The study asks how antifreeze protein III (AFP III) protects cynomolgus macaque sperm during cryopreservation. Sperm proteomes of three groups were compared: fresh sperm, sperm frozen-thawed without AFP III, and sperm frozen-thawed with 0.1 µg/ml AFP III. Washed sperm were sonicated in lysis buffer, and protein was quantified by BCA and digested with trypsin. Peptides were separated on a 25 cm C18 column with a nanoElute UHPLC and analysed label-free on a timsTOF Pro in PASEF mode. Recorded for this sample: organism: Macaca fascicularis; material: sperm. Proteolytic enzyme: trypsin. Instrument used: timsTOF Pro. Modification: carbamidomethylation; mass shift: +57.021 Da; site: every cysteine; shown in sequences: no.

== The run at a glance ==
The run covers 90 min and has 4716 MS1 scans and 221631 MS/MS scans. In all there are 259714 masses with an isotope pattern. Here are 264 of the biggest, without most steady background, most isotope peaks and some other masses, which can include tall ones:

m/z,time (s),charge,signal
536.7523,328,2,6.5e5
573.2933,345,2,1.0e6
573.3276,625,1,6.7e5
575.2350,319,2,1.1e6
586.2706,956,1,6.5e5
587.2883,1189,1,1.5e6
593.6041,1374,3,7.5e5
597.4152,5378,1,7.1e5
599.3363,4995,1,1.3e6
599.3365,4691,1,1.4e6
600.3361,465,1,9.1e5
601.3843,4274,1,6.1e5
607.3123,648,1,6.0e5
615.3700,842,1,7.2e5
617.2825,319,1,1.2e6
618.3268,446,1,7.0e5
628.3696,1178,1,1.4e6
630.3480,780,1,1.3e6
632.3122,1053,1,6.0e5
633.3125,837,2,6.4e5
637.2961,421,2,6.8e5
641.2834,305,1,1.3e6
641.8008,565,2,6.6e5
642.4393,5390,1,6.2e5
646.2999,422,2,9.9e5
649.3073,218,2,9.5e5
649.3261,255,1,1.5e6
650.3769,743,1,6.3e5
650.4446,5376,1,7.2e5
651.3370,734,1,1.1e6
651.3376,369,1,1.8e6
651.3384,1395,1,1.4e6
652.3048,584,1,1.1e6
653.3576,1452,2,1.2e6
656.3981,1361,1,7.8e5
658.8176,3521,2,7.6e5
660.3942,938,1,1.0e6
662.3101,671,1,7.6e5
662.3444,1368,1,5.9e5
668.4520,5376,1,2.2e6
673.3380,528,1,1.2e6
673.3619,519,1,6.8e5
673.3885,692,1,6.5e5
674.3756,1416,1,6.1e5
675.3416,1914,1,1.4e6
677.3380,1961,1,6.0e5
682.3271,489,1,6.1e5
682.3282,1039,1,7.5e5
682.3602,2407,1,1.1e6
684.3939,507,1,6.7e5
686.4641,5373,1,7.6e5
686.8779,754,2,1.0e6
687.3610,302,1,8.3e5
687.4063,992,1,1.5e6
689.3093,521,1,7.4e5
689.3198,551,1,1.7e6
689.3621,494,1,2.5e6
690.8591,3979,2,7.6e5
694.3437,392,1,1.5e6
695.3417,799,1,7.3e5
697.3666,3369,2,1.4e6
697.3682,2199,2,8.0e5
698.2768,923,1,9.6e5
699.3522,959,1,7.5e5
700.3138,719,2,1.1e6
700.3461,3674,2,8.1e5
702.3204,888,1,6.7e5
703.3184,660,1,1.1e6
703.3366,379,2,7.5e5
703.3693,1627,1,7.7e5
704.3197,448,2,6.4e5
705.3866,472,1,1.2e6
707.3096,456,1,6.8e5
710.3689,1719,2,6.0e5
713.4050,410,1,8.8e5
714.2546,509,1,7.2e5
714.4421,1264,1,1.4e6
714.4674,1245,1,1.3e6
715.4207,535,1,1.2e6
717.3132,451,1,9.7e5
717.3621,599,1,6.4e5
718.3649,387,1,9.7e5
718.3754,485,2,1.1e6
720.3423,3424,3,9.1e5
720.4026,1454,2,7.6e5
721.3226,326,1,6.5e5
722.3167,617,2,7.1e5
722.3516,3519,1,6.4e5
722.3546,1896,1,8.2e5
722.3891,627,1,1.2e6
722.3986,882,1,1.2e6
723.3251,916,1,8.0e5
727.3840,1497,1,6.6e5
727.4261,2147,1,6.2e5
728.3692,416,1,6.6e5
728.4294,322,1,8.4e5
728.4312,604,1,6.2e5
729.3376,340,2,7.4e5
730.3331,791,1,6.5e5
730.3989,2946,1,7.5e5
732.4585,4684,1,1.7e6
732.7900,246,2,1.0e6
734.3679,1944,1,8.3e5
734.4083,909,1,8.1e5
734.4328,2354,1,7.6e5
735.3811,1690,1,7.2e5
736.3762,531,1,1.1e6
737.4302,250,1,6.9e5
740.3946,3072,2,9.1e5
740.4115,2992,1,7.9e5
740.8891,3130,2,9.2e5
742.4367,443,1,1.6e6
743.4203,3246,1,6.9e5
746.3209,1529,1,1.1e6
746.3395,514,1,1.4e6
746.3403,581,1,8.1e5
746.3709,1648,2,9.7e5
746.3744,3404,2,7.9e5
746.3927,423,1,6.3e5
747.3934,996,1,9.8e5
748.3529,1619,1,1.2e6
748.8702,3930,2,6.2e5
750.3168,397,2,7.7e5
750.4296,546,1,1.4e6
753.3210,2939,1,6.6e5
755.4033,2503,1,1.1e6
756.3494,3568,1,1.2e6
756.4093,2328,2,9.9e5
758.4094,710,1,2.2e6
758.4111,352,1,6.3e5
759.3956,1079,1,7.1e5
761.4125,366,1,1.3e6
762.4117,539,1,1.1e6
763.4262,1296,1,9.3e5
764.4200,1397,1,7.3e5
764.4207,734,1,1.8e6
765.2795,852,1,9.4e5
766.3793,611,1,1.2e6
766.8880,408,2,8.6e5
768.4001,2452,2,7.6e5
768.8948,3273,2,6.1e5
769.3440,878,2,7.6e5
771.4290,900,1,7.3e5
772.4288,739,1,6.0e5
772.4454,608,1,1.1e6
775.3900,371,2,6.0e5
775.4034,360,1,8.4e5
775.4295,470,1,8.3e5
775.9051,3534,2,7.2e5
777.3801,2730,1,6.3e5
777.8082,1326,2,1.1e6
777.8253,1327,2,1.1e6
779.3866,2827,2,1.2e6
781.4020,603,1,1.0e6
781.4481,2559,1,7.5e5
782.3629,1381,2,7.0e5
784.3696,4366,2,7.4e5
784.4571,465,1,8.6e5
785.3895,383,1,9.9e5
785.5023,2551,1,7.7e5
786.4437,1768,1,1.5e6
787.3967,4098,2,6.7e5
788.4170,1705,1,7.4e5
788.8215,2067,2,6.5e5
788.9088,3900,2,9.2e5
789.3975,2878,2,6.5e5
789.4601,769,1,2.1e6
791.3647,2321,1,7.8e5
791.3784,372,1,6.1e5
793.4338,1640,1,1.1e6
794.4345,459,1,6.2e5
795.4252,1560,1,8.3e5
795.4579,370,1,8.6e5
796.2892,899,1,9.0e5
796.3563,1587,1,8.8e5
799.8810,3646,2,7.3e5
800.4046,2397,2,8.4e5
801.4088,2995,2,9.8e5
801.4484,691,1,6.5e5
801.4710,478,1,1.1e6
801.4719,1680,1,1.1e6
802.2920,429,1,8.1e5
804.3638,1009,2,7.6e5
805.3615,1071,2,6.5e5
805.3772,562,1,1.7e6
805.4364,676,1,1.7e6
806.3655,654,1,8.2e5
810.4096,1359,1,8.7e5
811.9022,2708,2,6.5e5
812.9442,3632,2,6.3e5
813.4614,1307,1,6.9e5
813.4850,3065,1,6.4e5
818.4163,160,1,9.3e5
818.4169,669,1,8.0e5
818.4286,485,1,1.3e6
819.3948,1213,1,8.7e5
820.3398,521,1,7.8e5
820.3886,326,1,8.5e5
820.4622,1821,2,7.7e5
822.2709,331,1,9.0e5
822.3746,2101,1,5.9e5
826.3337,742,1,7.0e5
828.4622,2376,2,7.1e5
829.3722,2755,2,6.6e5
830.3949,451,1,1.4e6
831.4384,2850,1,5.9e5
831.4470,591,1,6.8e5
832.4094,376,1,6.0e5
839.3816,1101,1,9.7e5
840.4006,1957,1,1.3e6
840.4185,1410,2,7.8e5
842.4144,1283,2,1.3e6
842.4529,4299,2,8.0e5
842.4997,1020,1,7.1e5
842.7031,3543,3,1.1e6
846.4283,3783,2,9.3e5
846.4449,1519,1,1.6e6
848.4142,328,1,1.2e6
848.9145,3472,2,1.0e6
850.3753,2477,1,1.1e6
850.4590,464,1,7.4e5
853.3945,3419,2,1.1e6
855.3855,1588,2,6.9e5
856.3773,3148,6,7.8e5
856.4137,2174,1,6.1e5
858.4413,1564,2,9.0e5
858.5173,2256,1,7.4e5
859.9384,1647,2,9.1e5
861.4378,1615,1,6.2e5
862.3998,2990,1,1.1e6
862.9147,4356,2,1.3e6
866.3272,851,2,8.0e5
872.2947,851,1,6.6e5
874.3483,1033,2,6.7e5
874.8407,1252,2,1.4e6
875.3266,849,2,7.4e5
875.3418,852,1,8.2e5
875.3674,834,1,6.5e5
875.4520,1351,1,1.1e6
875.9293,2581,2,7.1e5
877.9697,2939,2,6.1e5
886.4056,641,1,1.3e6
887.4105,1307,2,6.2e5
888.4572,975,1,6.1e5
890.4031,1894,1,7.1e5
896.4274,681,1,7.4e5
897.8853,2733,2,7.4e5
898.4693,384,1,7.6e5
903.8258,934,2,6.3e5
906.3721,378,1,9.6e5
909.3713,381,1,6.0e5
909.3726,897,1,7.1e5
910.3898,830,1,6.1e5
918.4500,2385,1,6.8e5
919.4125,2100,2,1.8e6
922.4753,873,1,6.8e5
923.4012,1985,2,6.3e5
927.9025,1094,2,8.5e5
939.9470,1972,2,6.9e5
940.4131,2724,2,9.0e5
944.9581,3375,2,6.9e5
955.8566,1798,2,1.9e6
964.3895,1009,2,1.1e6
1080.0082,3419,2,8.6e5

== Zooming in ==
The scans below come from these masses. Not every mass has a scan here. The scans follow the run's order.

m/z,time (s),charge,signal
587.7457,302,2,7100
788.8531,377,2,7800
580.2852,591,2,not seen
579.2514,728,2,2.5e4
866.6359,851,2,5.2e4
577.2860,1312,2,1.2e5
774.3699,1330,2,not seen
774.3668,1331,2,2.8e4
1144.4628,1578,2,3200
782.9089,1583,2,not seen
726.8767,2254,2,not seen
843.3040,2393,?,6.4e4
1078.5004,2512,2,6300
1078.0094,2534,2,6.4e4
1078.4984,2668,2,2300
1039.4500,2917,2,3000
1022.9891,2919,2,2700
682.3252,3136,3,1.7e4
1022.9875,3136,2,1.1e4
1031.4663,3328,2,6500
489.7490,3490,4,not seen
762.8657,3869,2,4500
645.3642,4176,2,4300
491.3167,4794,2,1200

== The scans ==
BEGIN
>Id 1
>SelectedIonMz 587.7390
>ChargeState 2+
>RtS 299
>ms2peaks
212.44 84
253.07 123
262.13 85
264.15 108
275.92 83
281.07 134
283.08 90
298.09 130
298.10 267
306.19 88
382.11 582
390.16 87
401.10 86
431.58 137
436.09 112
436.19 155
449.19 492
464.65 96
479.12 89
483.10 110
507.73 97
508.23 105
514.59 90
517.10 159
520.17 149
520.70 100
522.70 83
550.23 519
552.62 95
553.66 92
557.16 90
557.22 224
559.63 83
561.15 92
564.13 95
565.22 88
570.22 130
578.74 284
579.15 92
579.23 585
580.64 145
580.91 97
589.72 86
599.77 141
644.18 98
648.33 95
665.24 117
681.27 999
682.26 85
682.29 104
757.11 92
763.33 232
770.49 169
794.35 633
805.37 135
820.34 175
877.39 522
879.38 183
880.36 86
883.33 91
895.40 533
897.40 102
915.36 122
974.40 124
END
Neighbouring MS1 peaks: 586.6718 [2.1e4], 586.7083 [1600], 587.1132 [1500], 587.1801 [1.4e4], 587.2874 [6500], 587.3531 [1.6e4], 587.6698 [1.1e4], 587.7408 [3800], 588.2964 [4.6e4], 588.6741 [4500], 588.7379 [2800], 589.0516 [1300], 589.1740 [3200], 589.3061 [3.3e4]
Best hit: CHT[-18.0106]IMNCTR - 0.90
Fragment ions: 436.19 y(3) | 550.23 y(4) | 681.27 y(5) | 794.35 y(6) | 877.39 y(7) | 507.73 y(8)(2+) | 298.10 b(2) | 578.74 p-H2O(2+) | 579.23 p-NH3(2+) | 508.23 y(8)(2+) M+1

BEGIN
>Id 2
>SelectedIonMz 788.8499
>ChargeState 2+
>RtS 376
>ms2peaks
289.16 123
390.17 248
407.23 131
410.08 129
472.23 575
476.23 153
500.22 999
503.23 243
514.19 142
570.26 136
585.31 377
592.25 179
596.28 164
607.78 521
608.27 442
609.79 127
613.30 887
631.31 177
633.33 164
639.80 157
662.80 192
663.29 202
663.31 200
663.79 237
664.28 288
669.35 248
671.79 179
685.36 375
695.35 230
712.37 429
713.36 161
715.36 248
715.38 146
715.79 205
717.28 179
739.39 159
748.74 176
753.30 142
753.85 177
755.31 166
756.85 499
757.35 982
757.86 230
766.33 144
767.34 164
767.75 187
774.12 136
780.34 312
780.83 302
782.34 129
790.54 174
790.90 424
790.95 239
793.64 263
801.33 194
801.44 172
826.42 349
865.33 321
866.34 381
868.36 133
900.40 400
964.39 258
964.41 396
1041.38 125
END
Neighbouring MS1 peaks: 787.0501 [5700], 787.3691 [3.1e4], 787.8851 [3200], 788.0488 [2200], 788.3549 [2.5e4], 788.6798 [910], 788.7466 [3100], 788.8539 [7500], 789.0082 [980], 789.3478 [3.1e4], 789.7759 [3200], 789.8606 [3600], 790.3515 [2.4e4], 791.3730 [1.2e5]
Best hit: AYQHIVNEM[+15.9949]GENR - 0.99
Fragment ions: 289.16 y(2) | 865.33 y(7) | 964.41 y(8) | 607.78 y(10)(2+) | 500.22 b(4) | 613.30 b(5) | 712.37 b(6) | 826.42 b(7) | 900.40 y(8)-CH4SO | 662.80 y(11)-H2O(2+) | 663.31 y(11)-NH3(2+) | 596.28 b(5)-NH3 | 695.35 b(6)-NH3 | 472.23 a(4) | 585.31 a(5) | 756.85 p-CH4SO(2+) | 780.34 p-NH3(2+)

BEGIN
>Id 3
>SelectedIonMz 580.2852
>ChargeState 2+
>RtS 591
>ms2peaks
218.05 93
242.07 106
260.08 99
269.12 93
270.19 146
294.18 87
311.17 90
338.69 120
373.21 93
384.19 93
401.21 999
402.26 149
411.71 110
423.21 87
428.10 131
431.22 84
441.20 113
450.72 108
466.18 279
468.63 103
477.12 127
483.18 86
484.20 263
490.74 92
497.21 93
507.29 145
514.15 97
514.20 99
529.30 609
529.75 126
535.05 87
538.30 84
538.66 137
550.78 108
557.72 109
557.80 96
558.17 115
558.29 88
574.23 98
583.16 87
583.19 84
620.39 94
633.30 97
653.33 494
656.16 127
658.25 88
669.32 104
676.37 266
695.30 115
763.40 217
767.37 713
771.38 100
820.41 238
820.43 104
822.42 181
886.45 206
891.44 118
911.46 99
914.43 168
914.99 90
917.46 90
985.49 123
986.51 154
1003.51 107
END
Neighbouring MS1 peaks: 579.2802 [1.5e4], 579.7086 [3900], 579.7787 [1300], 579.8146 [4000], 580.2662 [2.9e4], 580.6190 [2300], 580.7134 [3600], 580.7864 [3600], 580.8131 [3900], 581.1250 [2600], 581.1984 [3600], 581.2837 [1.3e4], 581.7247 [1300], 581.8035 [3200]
Best hit: [-18.0106]-ELDGSFKPER - 0.70; alternatively something else - 0.30
Fragment ions: 401.21 y(3) | 529.30 y(4) | 676.37 y(5) | 338.69 y(5)(2+) | 763.40 y(6) | 820.43 y(7) | 484.20 b(5) | 384.19 y(3)-NH3 | 466.18 b(5)-H2O | 242.07 int. DGS-H2O | 260.08 int. DGS

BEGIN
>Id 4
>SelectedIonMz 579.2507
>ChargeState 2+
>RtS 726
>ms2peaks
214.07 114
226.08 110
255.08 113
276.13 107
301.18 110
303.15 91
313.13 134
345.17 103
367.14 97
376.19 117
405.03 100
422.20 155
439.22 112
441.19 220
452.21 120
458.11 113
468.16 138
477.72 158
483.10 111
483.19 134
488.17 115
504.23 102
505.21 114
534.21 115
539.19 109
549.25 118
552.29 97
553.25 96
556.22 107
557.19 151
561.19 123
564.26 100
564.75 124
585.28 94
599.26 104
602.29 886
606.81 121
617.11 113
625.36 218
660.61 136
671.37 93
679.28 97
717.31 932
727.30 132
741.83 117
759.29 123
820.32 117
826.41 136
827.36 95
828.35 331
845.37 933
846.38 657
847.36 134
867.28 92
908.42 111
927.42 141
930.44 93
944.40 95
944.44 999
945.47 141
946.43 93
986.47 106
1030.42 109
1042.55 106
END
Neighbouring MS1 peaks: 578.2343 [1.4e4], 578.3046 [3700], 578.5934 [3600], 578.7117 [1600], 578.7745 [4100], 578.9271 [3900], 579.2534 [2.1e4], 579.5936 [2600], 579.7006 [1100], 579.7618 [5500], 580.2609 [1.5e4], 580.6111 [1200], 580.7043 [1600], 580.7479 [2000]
Best hit: unidentified

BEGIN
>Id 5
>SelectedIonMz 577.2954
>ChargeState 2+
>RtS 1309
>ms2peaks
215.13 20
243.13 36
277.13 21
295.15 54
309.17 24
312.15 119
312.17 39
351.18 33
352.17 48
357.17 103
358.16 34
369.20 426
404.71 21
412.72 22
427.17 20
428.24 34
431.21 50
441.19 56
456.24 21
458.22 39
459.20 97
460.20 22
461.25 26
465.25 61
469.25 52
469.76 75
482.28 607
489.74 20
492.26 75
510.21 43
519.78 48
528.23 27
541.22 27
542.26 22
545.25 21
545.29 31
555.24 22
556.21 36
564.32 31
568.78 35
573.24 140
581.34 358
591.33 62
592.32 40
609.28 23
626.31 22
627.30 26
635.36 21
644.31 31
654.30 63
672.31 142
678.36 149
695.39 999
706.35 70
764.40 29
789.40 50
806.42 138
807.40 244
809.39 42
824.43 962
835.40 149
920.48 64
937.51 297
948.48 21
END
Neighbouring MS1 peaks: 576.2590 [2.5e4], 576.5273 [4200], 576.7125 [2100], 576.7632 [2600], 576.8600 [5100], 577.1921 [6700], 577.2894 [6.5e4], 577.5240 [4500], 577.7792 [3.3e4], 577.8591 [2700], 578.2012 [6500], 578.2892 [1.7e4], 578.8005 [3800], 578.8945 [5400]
Best hit: DTLENVIGHR - 0.99
Fragment ions: 312.17 y(2) | 369.20 y(3) | 482.28 y(4) | 581.34 y(5) | 695.39 y(6) | 824.43 y(7) | 412.72 y(7)(2+) | 937.51 y(8) | 519.78 y(9)(2+) | 459.20 b(4) | 573.24 b(5) | 672.31 b(6) | 295.15 y(2)-NH3 | 351.18 y(3)-H2O | 352.17 y(3)-NH3 | 465.25 y(4)-NH3 | 564.32 y(5)-NH3 | 678.36 y(6)-NH3 | 806.42 y(7)-H2O | 807.40 y(7)-NH3 | 920.48 y(8)-NH3 | 312.15 b(3)-H2O | 441.19 b(4)-H2O | 556.21 b(5)-NH3 | 654.30 b(6)-H2O | 431.21 a(4) | 545.25 a(5) | 568.78 p-NH3(2+) | 243.13 int. LE | 357.17 int. LEN | 456.24 int. LENV | 458.22 int. TLEN

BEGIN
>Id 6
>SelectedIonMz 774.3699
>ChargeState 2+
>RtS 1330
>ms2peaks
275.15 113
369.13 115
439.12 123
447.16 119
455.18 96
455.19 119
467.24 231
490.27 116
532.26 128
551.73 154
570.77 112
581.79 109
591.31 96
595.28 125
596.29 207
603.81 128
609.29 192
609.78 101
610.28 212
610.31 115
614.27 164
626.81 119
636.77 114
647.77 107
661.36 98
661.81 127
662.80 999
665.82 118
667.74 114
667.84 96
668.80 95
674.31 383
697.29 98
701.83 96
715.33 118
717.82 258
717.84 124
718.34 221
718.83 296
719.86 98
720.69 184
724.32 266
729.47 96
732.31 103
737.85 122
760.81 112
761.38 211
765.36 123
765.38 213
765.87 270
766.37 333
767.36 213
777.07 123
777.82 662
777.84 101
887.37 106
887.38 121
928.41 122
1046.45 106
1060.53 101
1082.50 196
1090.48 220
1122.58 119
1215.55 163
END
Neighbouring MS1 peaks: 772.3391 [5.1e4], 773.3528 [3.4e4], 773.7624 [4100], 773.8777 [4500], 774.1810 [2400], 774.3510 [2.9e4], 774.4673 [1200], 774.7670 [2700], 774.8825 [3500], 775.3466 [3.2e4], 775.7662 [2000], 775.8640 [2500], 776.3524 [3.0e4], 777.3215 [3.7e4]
Best hit: ISAGHEEYLNTWK - 0.99
Fragment ions: 661.36 y(5) | 1082.50 y(8) | 610.28 y(9)(2+) | 674.31 y(11)(2+) | 717.84 y(12)(2+) | 595.28 b(6) | 724.32 b(7) | 887.38 b(8) | 1215.55 b(11) | 765.38 p-H2O(2+) | 765.87 p-NH3(2+) | 766.37 p-NH3(2+) M+1

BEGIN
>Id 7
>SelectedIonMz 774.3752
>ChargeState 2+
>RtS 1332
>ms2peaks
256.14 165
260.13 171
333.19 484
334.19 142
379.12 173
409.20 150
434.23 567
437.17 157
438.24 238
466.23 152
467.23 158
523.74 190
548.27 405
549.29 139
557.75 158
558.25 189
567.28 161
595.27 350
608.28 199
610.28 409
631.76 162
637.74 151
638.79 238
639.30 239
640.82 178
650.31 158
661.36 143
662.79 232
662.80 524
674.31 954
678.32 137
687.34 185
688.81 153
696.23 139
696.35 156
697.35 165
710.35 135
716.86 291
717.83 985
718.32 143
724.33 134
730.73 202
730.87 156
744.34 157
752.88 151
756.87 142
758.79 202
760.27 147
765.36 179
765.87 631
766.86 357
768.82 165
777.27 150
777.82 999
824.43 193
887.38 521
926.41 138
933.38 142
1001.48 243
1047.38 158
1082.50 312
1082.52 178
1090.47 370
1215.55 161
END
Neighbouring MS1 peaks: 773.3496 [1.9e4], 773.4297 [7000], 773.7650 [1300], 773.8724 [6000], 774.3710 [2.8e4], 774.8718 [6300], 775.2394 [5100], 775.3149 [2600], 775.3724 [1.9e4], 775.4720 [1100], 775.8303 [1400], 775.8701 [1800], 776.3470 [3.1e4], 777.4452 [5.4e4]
The same precursor as scan 6 and at about the same time. Recurring here: that scan's b(7), b(8), b(11), y(5), y(8), y(9)(2+), y(11)(2+) and y(12)(2+).
Best hit: ISAGHEEYLNTWK - 0.99
Fragment ions: 333.19 y(2) | 434.23 y(3) | 548.27 y(4) | 661.36 y(5) | 824.43 y(6) | 1082.52 y(8) | 610.28 y(9)(2+) | 638.79 y(10)(2+) | 674.31 y(11)(2+) | 717.83 y(12)(2+) | 466.23 b(5) | 595.27 b(6) | 724.33 b(7) | 887.38 b(8) | 557.75 b(10)(2+) | 1215.55 b(11) | 608.28 b(11)(2+) | 438.24 a(5) | 567.28 a(6) | 765.36 p-H2O(2+) | 765.87 p-NH3(2+) | 558.25 b(10)(2+) M+1

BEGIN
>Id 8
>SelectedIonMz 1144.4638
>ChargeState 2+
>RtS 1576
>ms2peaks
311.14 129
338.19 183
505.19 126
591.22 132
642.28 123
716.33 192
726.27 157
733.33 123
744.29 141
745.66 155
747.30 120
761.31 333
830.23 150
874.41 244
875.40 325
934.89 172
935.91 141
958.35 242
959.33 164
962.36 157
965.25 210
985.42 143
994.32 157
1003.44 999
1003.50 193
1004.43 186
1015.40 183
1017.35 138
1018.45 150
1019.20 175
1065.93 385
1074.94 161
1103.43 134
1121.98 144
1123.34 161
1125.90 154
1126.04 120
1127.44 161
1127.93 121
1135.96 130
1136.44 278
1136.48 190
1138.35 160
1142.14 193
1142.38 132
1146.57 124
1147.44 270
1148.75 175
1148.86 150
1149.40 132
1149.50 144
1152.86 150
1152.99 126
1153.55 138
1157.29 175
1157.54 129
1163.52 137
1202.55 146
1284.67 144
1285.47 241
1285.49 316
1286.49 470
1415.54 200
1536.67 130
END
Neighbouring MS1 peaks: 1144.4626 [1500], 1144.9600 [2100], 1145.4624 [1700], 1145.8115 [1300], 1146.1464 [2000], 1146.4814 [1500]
Best hit: SATCGNGILEPTEQCDCGYR - 0.55; alternatively something else - 0.45
Fragment ions: 958.35 y(7) | 1285.49 y(10) | 934.89 y(16)(2+) | 591.22 b(6) | 761.31 b(8) | 874.41 b(9) | 1003.44 b(10) | 744.29 b(8)-NH3 | 733.33 a(8) | 1135.96 p-NH3(2+) | 1286.49 y(10) M+1

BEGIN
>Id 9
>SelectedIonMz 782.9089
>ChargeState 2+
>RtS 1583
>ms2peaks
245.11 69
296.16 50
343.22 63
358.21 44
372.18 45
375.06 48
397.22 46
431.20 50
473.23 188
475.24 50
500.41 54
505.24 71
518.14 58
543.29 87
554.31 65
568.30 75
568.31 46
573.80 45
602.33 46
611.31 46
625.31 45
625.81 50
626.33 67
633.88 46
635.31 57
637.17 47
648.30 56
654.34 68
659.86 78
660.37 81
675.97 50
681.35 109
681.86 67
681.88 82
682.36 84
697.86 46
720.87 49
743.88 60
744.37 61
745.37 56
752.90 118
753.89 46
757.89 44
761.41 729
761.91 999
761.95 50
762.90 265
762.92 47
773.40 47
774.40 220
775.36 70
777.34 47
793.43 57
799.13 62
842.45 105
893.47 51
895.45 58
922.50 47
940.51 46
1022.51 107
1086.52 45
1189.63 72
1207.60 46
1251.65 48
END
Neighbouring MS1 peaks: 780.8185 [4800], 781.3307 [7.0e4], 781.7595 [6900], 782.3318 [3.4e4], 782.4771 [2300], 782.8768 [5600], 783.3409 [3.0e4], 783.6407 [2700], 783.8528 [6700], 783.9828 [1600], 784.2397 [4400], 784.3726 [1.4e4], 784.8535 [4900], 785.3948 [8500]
Best hit: AMINLHIQK[+43.0058]DNPK - 0.55; alternatively something else - 0.45
Fragment ions: 358.21 y(3) | 473.23 y(4) | 568.31 y(9)(2+) | 681.88 y(11)(2+) | 543.29 b(5) | 793.43 b(7) | 397.22 b(7)(2+) | 774.40 p-NH3(2+)

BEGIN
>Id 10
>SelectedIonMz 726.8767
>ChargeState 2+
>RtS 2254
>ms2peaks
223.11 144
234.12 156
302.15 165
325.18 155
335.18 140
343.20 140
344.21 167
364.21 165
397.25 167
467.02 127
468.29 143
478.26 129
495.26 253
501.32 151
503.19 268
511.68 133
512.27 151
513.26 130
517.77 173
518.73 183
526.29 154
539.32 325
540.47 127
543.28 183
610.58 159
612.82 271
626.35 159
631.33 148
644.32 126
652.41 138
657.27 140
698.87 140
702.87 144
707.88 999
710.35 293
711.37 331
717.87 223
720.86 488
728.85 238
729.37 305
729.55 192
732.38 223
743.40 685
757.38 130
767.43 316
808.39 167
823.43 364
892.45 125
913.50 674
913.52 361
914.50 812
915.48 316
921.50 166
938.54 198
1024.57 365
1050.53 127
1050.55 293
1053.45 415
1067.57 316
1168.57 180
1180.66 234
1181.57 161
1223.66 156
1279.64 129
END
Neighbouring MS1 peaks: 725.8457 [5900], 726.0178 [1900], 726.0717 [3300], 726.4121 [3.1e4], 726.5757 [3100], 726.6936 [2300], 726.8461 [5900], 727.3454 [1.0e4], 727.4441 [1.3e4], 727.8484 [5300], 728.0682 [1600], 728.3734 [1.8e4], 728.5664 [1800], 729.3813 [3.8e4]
Best hit: VMATHGILSAEAPR - 0.80; alternatively something else - 0.20
Fragment ions: 343.20 y(3) | 543.28 y(5) | 743.40 y(7) | 913.52 y(9) | 1050.55 y(10) | 302.15 b(3) | 710.35 b(7) | 823.43 b(8) | 1181.57 b(12) | 892.45 b(9)-H2O | 717.87 p-H2O(2+)

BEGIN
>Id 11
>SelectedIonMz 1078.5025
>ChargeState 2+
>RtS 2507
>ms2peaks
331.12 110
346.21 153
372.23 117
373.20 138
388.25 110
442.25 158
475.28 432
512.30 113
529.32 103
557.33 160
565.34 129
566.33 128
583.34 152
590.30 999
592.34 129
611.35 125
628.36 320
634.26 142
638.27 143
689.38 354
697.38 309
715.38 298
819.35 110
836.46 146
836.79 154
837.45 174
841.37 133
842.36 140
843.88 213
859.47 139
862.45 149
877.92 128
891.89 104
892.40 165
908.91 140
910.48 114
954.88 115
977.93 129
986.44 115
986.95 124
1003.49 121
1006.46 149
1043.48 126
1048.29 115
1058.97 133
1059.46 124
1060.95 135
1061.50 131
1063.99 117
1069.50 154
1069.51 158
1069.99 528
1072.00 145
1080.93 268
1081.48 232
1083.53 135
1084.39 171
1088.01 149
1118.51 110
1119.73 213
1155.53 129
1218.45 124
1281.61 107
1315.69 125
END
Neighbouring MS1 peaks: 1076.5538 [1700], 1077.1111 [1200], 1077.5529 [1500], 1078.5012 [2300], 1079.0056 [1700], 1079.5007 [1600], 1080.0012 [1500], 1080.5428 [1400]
Best hit: ALGTTLASCQDSDFVN[+0.9840]SQIK - 0.85; alternatively something else - 0.15
Fragment ions: 388.25 y(3) | 475.28 y(4) | 590.30 y(5) | 689.38 y(6) | 836.46 y(7) | 1281.61 y(11) | 986.44 y(18)(2+) | 557.33 b(6) | 628.36 b(7) | 1003.49 b(10) | 1118.51 b(11) | 977.93 y(18)-NH3(2+) | 697.38 b(8)-H2O | 1069.51 p-H2O(2+) | 1069.99 p-NH3(2+)

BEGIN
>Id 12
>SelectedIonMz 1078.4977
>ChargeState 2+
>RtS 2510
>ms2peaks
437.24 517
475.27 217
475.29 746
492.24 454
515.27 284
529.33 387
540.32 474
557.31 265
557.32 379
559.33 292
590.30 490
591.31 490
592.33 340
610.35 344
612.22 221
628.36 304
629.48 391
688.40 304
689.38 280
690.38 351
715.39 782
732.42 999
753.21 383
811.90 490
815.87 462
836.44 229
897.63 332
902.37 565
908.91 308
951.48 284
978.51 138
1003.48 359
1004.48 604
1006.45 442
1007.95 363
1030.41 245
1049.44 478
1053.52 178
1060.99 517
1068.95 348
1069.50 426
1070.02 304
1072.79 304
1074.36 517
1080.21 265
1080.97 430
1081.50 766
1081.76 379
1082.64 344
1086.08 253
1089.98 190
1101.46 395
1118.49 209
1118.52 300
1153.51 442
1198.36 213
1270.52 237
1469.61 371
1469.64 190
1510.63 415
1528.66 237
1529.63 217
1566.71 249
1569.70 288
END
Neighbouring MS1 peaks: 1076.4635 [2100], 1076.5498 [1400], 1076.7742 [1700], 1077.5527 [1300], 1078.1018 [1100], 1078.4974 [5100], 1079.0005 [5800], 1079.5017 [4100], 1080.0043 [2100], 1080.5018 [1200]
The same precursor as scan 11 and at about the same time. Shared peaks include that scan's b(6), b(7), b(10), b(11), y(4), y(5) and y(6).
Best hit: ALGTTLASCQDSDFVN[+0.9840]SQIK - 0.90
Fragment ions: 475.29 y(4) | 590.30 y(5) | 689.38 y(6) | 836.44 y(7) | 951.48 y(8) | 1153.51 y(10) | 1528.66 y(13) | 557.32 b(6) | 628.36 b(7) | 715.39 b(8) | 1003.48 b(10) | 1118.52 b(11) | 1566.71 b(15) | 1510.63 y(13)-H2O | 610.35 b(7)-H2O | 529.33 a(6) | 1069.50 p-H2O(2+) | 1070.02 p-NH3(2+)

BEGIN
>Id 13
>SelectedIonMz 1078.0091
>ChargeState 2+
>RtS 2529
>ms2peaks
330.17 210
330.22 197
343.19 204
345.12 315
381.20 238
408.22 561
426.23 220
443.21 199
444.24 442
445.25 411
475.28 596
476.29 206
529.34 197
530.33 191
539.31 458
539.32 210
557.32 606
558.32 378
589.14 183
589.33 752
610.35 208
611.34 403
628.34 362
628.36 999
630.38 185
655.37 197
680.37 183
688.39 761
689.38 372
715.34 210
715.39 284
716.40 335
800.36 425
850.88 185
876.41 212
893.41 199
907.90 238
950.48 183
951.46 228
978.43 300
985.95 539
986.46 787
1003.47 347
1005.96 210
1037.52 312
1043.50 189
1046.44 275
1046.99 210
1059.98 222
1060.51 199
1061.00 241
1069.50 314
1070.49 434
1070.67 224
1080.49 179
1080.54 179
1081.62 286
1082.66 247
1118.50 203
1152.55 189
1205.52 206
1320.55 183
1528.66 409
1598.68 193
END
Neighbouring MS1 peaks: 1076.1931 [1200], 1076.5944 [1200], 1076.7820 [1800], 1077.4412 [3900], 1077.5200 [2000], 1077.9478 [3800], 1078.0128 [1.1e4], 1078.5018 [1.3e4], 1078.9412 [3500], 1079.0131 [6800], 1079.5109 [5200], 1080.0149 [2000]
Against scan 12, the neutral mass is about 0.98 Da lighter. Recurring here: scan 12's b(6), b(7), b(8), b(10), b(11) and y(4). Moved by the same mass: that scan's y(5) to 589.33, y(6) to 688.39, y(10) to 1152.55.
Best hit: ALGTTLASCQDSDFVNSQIK - 0.99
Fragment ions: 475.28 y(4) | 589.33 y(5) | 688.39 y(6) | 950.48 y(8) | 1037.52 y(9) | 1152.55 y(10) | 1598.68 y(14) | 985.95 y(18)(2+) | 343.19 b(4) | 444.24 b(5) | 557.32 b(6) | 628.36 b(7) | 715.39 b(8) | 1003.47 b(10) | 1118.50 b(11) | 1205.52 b(12) | 1320.55 b(13) | 426.23 b(5)-H2O | 539.32 b(6)-H2O | 610.35 b(7)-H2O | 986.46 b(10)-NH3 | 1069.50 p-NH3(2+)

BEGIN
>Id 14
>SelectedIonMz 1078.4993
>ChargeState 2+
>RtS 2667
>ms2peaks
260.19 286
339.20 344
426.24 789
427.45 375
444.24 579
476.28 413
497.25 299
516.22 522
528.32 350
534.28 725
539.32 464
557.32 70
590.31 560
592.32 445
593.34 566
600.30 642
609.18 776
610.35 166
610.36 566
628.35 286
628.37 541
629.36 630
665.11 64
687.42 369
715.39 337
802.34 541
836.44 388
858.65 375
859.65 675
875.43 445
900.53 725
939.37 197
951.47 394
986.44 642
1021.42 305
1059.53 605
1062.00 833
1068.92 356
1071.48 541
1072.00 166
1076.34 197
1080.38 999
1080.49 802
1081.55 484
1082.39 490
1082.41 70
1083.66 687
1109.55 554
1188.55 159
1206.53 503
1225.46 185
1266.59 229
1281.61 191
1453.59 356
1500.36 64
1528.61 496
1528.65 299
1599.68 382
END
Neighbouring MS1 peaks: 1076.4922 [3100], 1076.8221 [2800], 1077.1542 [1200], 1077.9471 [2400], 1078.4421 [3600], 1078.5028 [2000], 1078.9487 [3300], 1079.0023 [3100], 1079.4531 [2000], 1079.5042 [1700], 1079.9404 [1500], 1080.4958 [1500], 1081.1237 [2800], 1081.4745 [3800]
Best hit: ALGTTLASCQDSDFVN[+0.9840]SQIK - 0.45; alternatively ALGTTLASCQDSDFVNSQ[+0.9840]IK - 0.45
These differ only in where the modification sits.
Fragment ions under the best match: 260.19 y(2) | 590.31 y(5) | 836.44 y(7) | 951.47 y(8) | 1281.61 y(11) | 1528.65 y(13) | 1599.68 y(14) | 986.44 y(18)(2+) | 444.24 b(5) | 557.32 b(6) | 628.37 b(7) | 715.39 b(8) | 875.43 b(9) | 426.24 b(5)-H2O | 539.32 b(6)-H2O | 610.36 b(7)-H2O

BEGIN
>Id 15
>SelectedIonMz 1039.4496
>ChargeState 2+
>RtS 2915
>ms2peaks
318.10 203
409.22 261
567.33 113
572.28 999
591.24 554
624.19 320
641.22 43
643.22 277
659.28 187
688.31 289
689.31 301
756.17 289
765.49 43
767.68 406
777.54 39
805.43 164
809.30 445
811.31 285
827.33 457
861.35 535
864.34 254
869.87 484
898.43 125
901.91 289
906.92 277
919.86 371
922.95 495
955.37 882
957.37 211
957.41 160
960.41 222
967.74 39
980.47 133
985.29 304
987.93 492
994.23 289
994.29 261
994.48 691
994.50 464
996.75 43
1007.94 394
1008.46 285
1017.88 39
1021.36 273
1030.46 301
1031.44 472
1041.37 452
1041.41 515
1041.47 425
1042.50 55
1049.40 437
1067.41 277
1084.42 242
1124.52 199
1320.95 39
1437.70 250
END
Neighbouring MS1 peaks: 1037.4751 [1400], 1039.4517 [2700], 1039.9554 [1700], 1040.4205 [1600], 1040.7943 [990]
Best hit: DYM[+15.9949]NTSVQEPPLDYSFR - 0.90
Fragment ions: 409.22 y(3) | 572.28 y(4) | 994.50 y(8) | 1437.70 y(12) | 641.22 b(5) | 827.33 b(7) | 955.37 b(8) | 1084.42 b(9) | 624.19 b(5)-NH3 | 809.30 b(7)-H2O | 1067.41 b(9)-NH3 | 1030.46 p-H2O(2+)

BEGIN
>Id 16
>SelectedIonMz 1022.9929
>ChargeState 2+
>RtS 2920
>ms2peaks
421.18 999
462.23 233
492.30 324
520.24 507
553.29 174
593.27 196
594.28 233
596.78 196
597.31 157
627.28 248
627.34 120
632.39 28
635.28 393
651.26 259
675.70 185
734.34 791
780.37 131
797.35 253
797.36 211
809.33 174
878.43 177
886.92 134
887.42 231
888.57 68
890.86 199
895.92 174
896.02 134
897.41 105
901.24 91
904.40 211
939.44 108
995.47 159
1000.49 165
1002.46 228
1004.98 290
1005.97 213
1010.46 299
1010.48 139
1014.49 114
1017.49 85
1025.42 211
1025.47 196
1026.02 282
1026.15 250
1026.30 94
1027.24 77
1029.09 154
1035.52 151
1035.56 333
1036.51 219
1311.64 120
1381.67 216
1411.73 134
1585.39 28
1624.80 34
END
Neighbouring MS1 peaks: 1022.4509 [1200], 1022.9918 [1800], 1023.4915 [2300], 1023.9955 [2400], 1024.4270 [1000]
Best hit: ICFVDVSTLNVEDKDYK - 0.70; alternatively something else - 0.30
Fragment ions: 553.29 y(4) | 797.36 y(6) | 1010.48 y(8) | 1311.64 y(11) | 1624.80 y(14) | 421.18 b(3) | 635.28 b(5) | 1035.52 b(9) | 878.43 y(7)-H2O | 1017.49 b(9)-H2O | 1014.49 p-NH3(2+)

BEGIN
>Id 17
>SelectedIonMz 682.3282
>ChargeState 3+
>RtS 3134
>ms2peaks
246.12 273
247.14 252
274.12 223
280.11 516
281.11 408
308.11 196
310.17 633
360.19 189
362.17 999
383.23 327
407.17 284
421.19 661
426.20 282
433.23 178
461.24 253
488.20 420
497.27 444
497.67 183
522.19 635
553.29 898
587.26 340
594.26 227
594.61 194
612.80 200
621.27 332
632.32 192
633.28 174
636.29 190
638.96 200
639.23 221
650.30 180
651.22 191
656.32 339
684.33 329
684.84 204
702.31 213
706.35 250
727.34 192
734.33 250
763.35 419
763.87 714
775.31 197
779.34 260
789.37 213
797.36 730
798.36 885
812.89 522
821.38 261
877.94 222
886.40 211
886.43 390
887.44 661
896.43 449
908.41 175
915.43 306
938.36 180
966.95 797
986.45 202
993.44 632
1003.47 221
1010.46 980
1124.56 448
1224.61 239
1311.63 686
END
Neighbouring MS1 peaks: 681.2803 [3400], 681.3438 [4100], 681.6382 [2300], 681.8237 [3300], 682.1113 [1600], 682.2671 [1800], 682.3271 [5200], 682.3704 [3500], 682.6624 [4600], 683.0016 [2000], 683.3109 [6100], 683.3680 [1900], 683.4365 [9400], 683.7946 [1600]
Best hit: ICFVDVSTLNVEDKDYK - 0.99
Fragment ions: 310.17 y(2) | 553.29 y(4) | 797.36 y(6) | 896.43 y(7) | 1010.46 y(8) | 1224.61 y(10) | 612.80 y(10)(2+) | 1311.63 y(11) | 656.32 y(11)(2+) | 763.35 y(13)(2+) | 812.89 y(14)(2+) | 886.43 y(15)(2+) | 274.12 b(2) | 421.19 b(3) | 821.38 b(7) | 650.30 y(5)-H2O | 779.34 y(6)-H2O | 993.44 y(8)-NH3 | 246.12 a(2) | 362.17 int. FVD | 407.17 int. CFV | 461.24 int. FVDV | 522.19 int. CFVD

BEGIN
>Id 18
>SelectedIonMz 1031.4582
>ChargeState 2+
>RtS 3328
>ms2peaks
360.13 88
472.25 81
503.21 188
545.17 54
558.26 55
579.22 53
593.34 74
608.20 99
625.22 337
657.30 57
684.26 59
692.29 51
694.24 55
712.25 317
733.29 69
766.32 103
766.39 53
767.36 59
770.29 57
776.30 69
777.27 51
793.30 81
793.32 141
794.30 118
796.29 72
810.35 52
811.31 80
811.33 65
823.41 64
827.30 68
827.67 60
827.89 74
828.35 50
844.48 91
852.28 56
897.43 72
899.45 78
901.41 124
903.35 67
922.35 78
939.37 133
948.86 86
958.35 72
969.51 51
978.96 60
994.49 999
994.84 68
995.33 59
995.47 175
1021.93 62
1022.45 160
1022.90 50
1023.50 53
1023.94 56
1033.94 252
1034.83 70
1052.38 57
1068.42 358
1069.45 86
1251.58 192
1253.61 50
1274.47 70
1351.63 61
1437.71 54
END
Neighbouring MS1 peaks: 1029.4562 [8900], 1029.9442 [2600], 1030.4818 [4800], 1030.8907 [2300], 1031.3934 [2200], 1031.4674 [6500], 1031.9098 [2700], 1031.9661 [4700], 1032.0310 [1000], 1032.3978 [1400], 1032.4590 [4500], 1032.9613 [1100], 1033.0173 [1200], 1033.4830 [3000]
Against scan 15, this peptide measures about 15.98 Da lighter. The peaks in common include that scan's y(8) and y(12). Shifted by that mass: scan 15's b(7) to 811.33, b(8) to 939.37, b(9) to 1068.42.
Best hit: DYMNTSVQEPPLDYSFR - 0.90
Fragment ions: 897.43 y(7) | 994.49 y(8) | 1251.58 y(10) | 1437.71 y(12) | 625.22 b(5) | 712.25 b(6) | 811.33 b(7) | 939.37 b(8) | 1068.42 b(9) | 608.20 b(5)-NH3 | 694.24 b(6)-H2O | 793.32 b(7)-H2O | 794.30 b(7)-NH3 | 922.35 b(8)-NH3 | 684.26 a(6) | 1022.45 p-H2O(2+)

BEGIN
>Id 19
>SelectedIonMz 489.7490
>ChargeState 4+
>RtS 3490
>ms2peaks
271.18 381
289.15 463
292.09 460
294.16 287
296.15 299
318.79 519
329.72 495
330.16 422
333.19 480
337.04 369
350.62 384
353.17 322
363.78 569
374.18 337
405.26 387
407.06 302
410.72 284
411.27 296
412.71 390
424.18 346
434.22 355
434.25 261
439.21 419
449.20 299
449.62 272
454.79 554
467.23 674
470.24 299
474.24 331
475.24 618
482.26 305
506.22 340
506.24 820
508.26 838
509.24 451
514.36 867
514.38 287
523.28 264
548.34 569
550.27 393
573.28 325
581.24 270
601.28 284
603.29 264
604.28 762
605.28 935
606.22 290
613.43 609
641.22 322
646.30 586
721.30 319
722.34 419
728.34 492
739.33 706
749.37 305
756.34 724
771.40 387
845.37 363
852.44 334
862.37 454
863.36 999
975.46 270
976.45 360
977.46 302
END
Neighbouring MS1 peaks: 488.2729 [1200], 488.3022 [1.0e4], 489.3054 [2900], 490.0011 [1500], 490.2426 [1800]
Best hit: [-17.0265]-QFLHHTDIIPGIMHWK - 0.90
Fragment ions: 333.19 y(2) | 470.24 y(3) | 601.28 y(4) | 771.40 y(6) | 509.24 b(4) | 646.30 b(5) | 374.18 b(6)(2+) | 862.37 b(7) | 975.46 b(8) | 845.37 b(7)-NH3

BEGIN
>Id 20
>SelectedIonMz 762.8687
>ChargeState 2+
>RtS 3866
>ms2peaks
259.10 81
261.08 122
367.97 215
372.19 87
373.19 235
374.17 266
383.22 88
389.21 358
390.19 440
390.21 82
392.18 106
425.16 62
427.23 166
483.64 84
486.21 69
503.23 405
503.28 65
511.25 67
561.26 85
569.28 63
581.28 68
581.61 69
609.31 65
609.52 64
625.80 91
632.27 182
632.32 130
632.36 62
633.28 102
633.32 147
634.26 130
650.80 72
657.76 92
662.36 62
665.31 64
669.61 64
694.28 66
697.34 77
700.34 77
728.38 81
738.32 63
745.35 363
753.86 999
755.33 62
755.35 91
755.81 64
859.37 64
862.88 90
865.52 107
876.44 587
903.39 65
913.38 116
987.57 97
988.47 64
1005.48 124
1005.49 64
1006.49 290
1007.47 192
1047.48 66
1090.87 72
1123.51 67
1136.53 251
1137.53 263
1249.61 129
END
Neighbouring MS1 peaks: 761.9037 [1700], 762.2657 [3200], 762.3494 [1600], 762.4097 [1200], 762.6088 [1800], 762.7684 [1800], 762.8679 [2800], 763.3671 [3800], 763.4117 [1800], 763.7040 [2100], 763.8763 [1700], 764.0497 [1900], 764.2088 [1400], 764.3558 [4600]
Best hit: QFLMEIMEINEK - 0.99
Fragment ions: 390.19 y(3) | 503.28 y(4) | 632.32 y(5) | 876.44 y(7) | 1005.49 y(8) | 1136.53 y(9) | 1249.61 y(10) | 389.21 b(3) | 372.19 b(3)-NH3 | 503.23 b(4)-NH3 | 632.27 b(5)-NH3 | 745.35 b(6)-NH3 | 753.86 p-H2O(2+) | 374.17 int. LME | 486.21 int. EINE | 1137.53 y(9) M+1

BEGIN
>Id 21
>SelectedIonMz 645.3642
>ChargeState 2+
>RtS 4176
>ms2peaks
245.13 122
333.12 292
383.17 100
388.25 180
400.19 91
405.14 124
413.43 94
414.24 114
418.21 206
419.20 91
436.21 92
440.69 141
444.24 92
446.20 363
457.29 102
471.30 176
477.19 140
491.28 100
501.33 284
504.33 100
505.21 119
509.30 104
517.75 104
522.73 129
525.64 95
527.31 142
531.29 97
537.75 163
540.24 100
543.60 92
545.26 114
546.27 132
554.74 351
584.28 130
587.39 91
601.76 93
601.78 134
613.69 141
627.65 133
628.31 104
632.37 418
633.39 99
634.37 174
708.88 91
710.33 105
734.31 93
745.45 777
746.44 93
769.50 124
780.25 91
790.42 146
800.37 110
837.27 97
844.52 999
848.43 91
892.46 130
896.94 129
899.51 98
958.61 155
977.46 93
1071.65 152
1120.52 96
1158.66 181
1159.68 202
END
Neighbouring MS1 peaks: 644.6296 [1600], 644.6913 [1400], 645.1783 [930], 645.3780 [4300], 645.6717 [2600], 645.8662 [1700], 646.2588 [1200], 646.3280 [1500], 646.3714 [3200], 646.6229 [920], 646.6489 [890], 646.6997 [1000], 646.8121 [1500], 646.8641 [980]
Best hit: MSNIVLMLIQK - 0.99
Fragment ions: 388.25 y(3) | 501.33 y(4) | 632.37 y(5) | 745.45 y(6) | 844.52 y(7) | 1071.65 y(9) | 1158.66 y(10) | 333.12 b(3) | 446.20 b(4) | 545.26 b(5) | 418.21 a(4)

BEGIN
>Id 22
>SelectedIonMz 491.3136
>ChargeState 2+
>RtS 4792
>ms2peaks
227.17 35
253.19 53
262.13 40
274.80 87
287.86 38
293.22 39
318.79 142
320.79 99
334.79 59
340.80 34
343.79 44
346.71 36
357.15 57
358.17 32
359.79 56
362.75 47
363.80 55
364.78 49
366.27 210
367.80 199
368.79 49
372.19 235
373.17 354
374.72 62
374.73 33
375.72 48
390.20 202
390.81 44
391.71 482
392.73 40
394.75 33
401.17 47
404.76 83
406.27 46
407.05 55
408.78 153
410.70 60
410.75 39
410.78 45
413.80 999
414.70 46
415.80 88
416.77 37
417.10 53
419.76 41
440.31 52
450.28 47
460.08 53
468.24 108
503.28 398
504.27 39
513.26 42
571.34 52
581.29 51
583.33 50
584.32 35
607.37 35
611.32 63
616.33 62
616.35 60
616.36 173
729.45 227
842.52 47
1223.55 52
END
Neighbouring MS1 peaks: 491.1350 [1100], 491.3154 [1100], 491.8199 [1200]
Best hit: not identified

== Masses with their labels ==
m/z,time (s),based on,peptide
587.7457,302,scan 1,CHT[-18.0106]IMNCTR
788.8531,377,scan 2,AYQHIVNEM[+15.9949]GENR
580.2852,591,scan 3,[-18.0106]-ELDGSFKPER (uncertain)
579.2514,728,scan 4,unknown
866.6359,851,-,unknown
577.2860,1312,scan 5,DTLENVIGHR
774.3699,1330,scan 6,ISAGHEEYLNTWK
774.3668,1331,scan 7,ISAGHEEYLNTWK
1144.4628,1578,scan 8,SATCGNGILEPTEQCDCGYR (uncertain)
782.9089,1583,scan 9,AMINLHIQK[+43.0058]DNPK (uncertain)
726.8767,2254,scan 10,VMATHGILSAEAPR (uncertain)
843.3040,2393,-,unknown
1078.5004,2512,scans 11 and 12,ALGTTLASCQDSDFVN[+0.9840]SQIK
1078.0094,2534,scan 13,ALGTTLASCQDSDFVNSQIK
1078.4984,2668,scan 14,ALGTTLASCQDSDFVN[+0.9840]SQIK (site uncertain)
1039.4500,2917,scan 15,DYM[+15.9949]NTSVQEPPLDYSFR
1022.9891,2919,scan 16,ICFVDVSTLNVEDKDYK (uncertain)
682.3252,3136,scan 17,ICFVDVSTLNVEDKDYK
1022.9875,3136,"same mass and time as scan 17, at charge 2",ICFVDVSTLNVEDKDYK
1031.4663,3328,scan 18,DYMNTSVQEPPLDYSFR
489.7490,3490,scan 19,[-17.0265]-QFLHHTDIIPGIMHWK
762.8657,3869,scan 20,QFLMEIMEINEK
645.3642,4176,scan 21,MSNIVLMLIQK
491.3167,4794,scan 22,unknown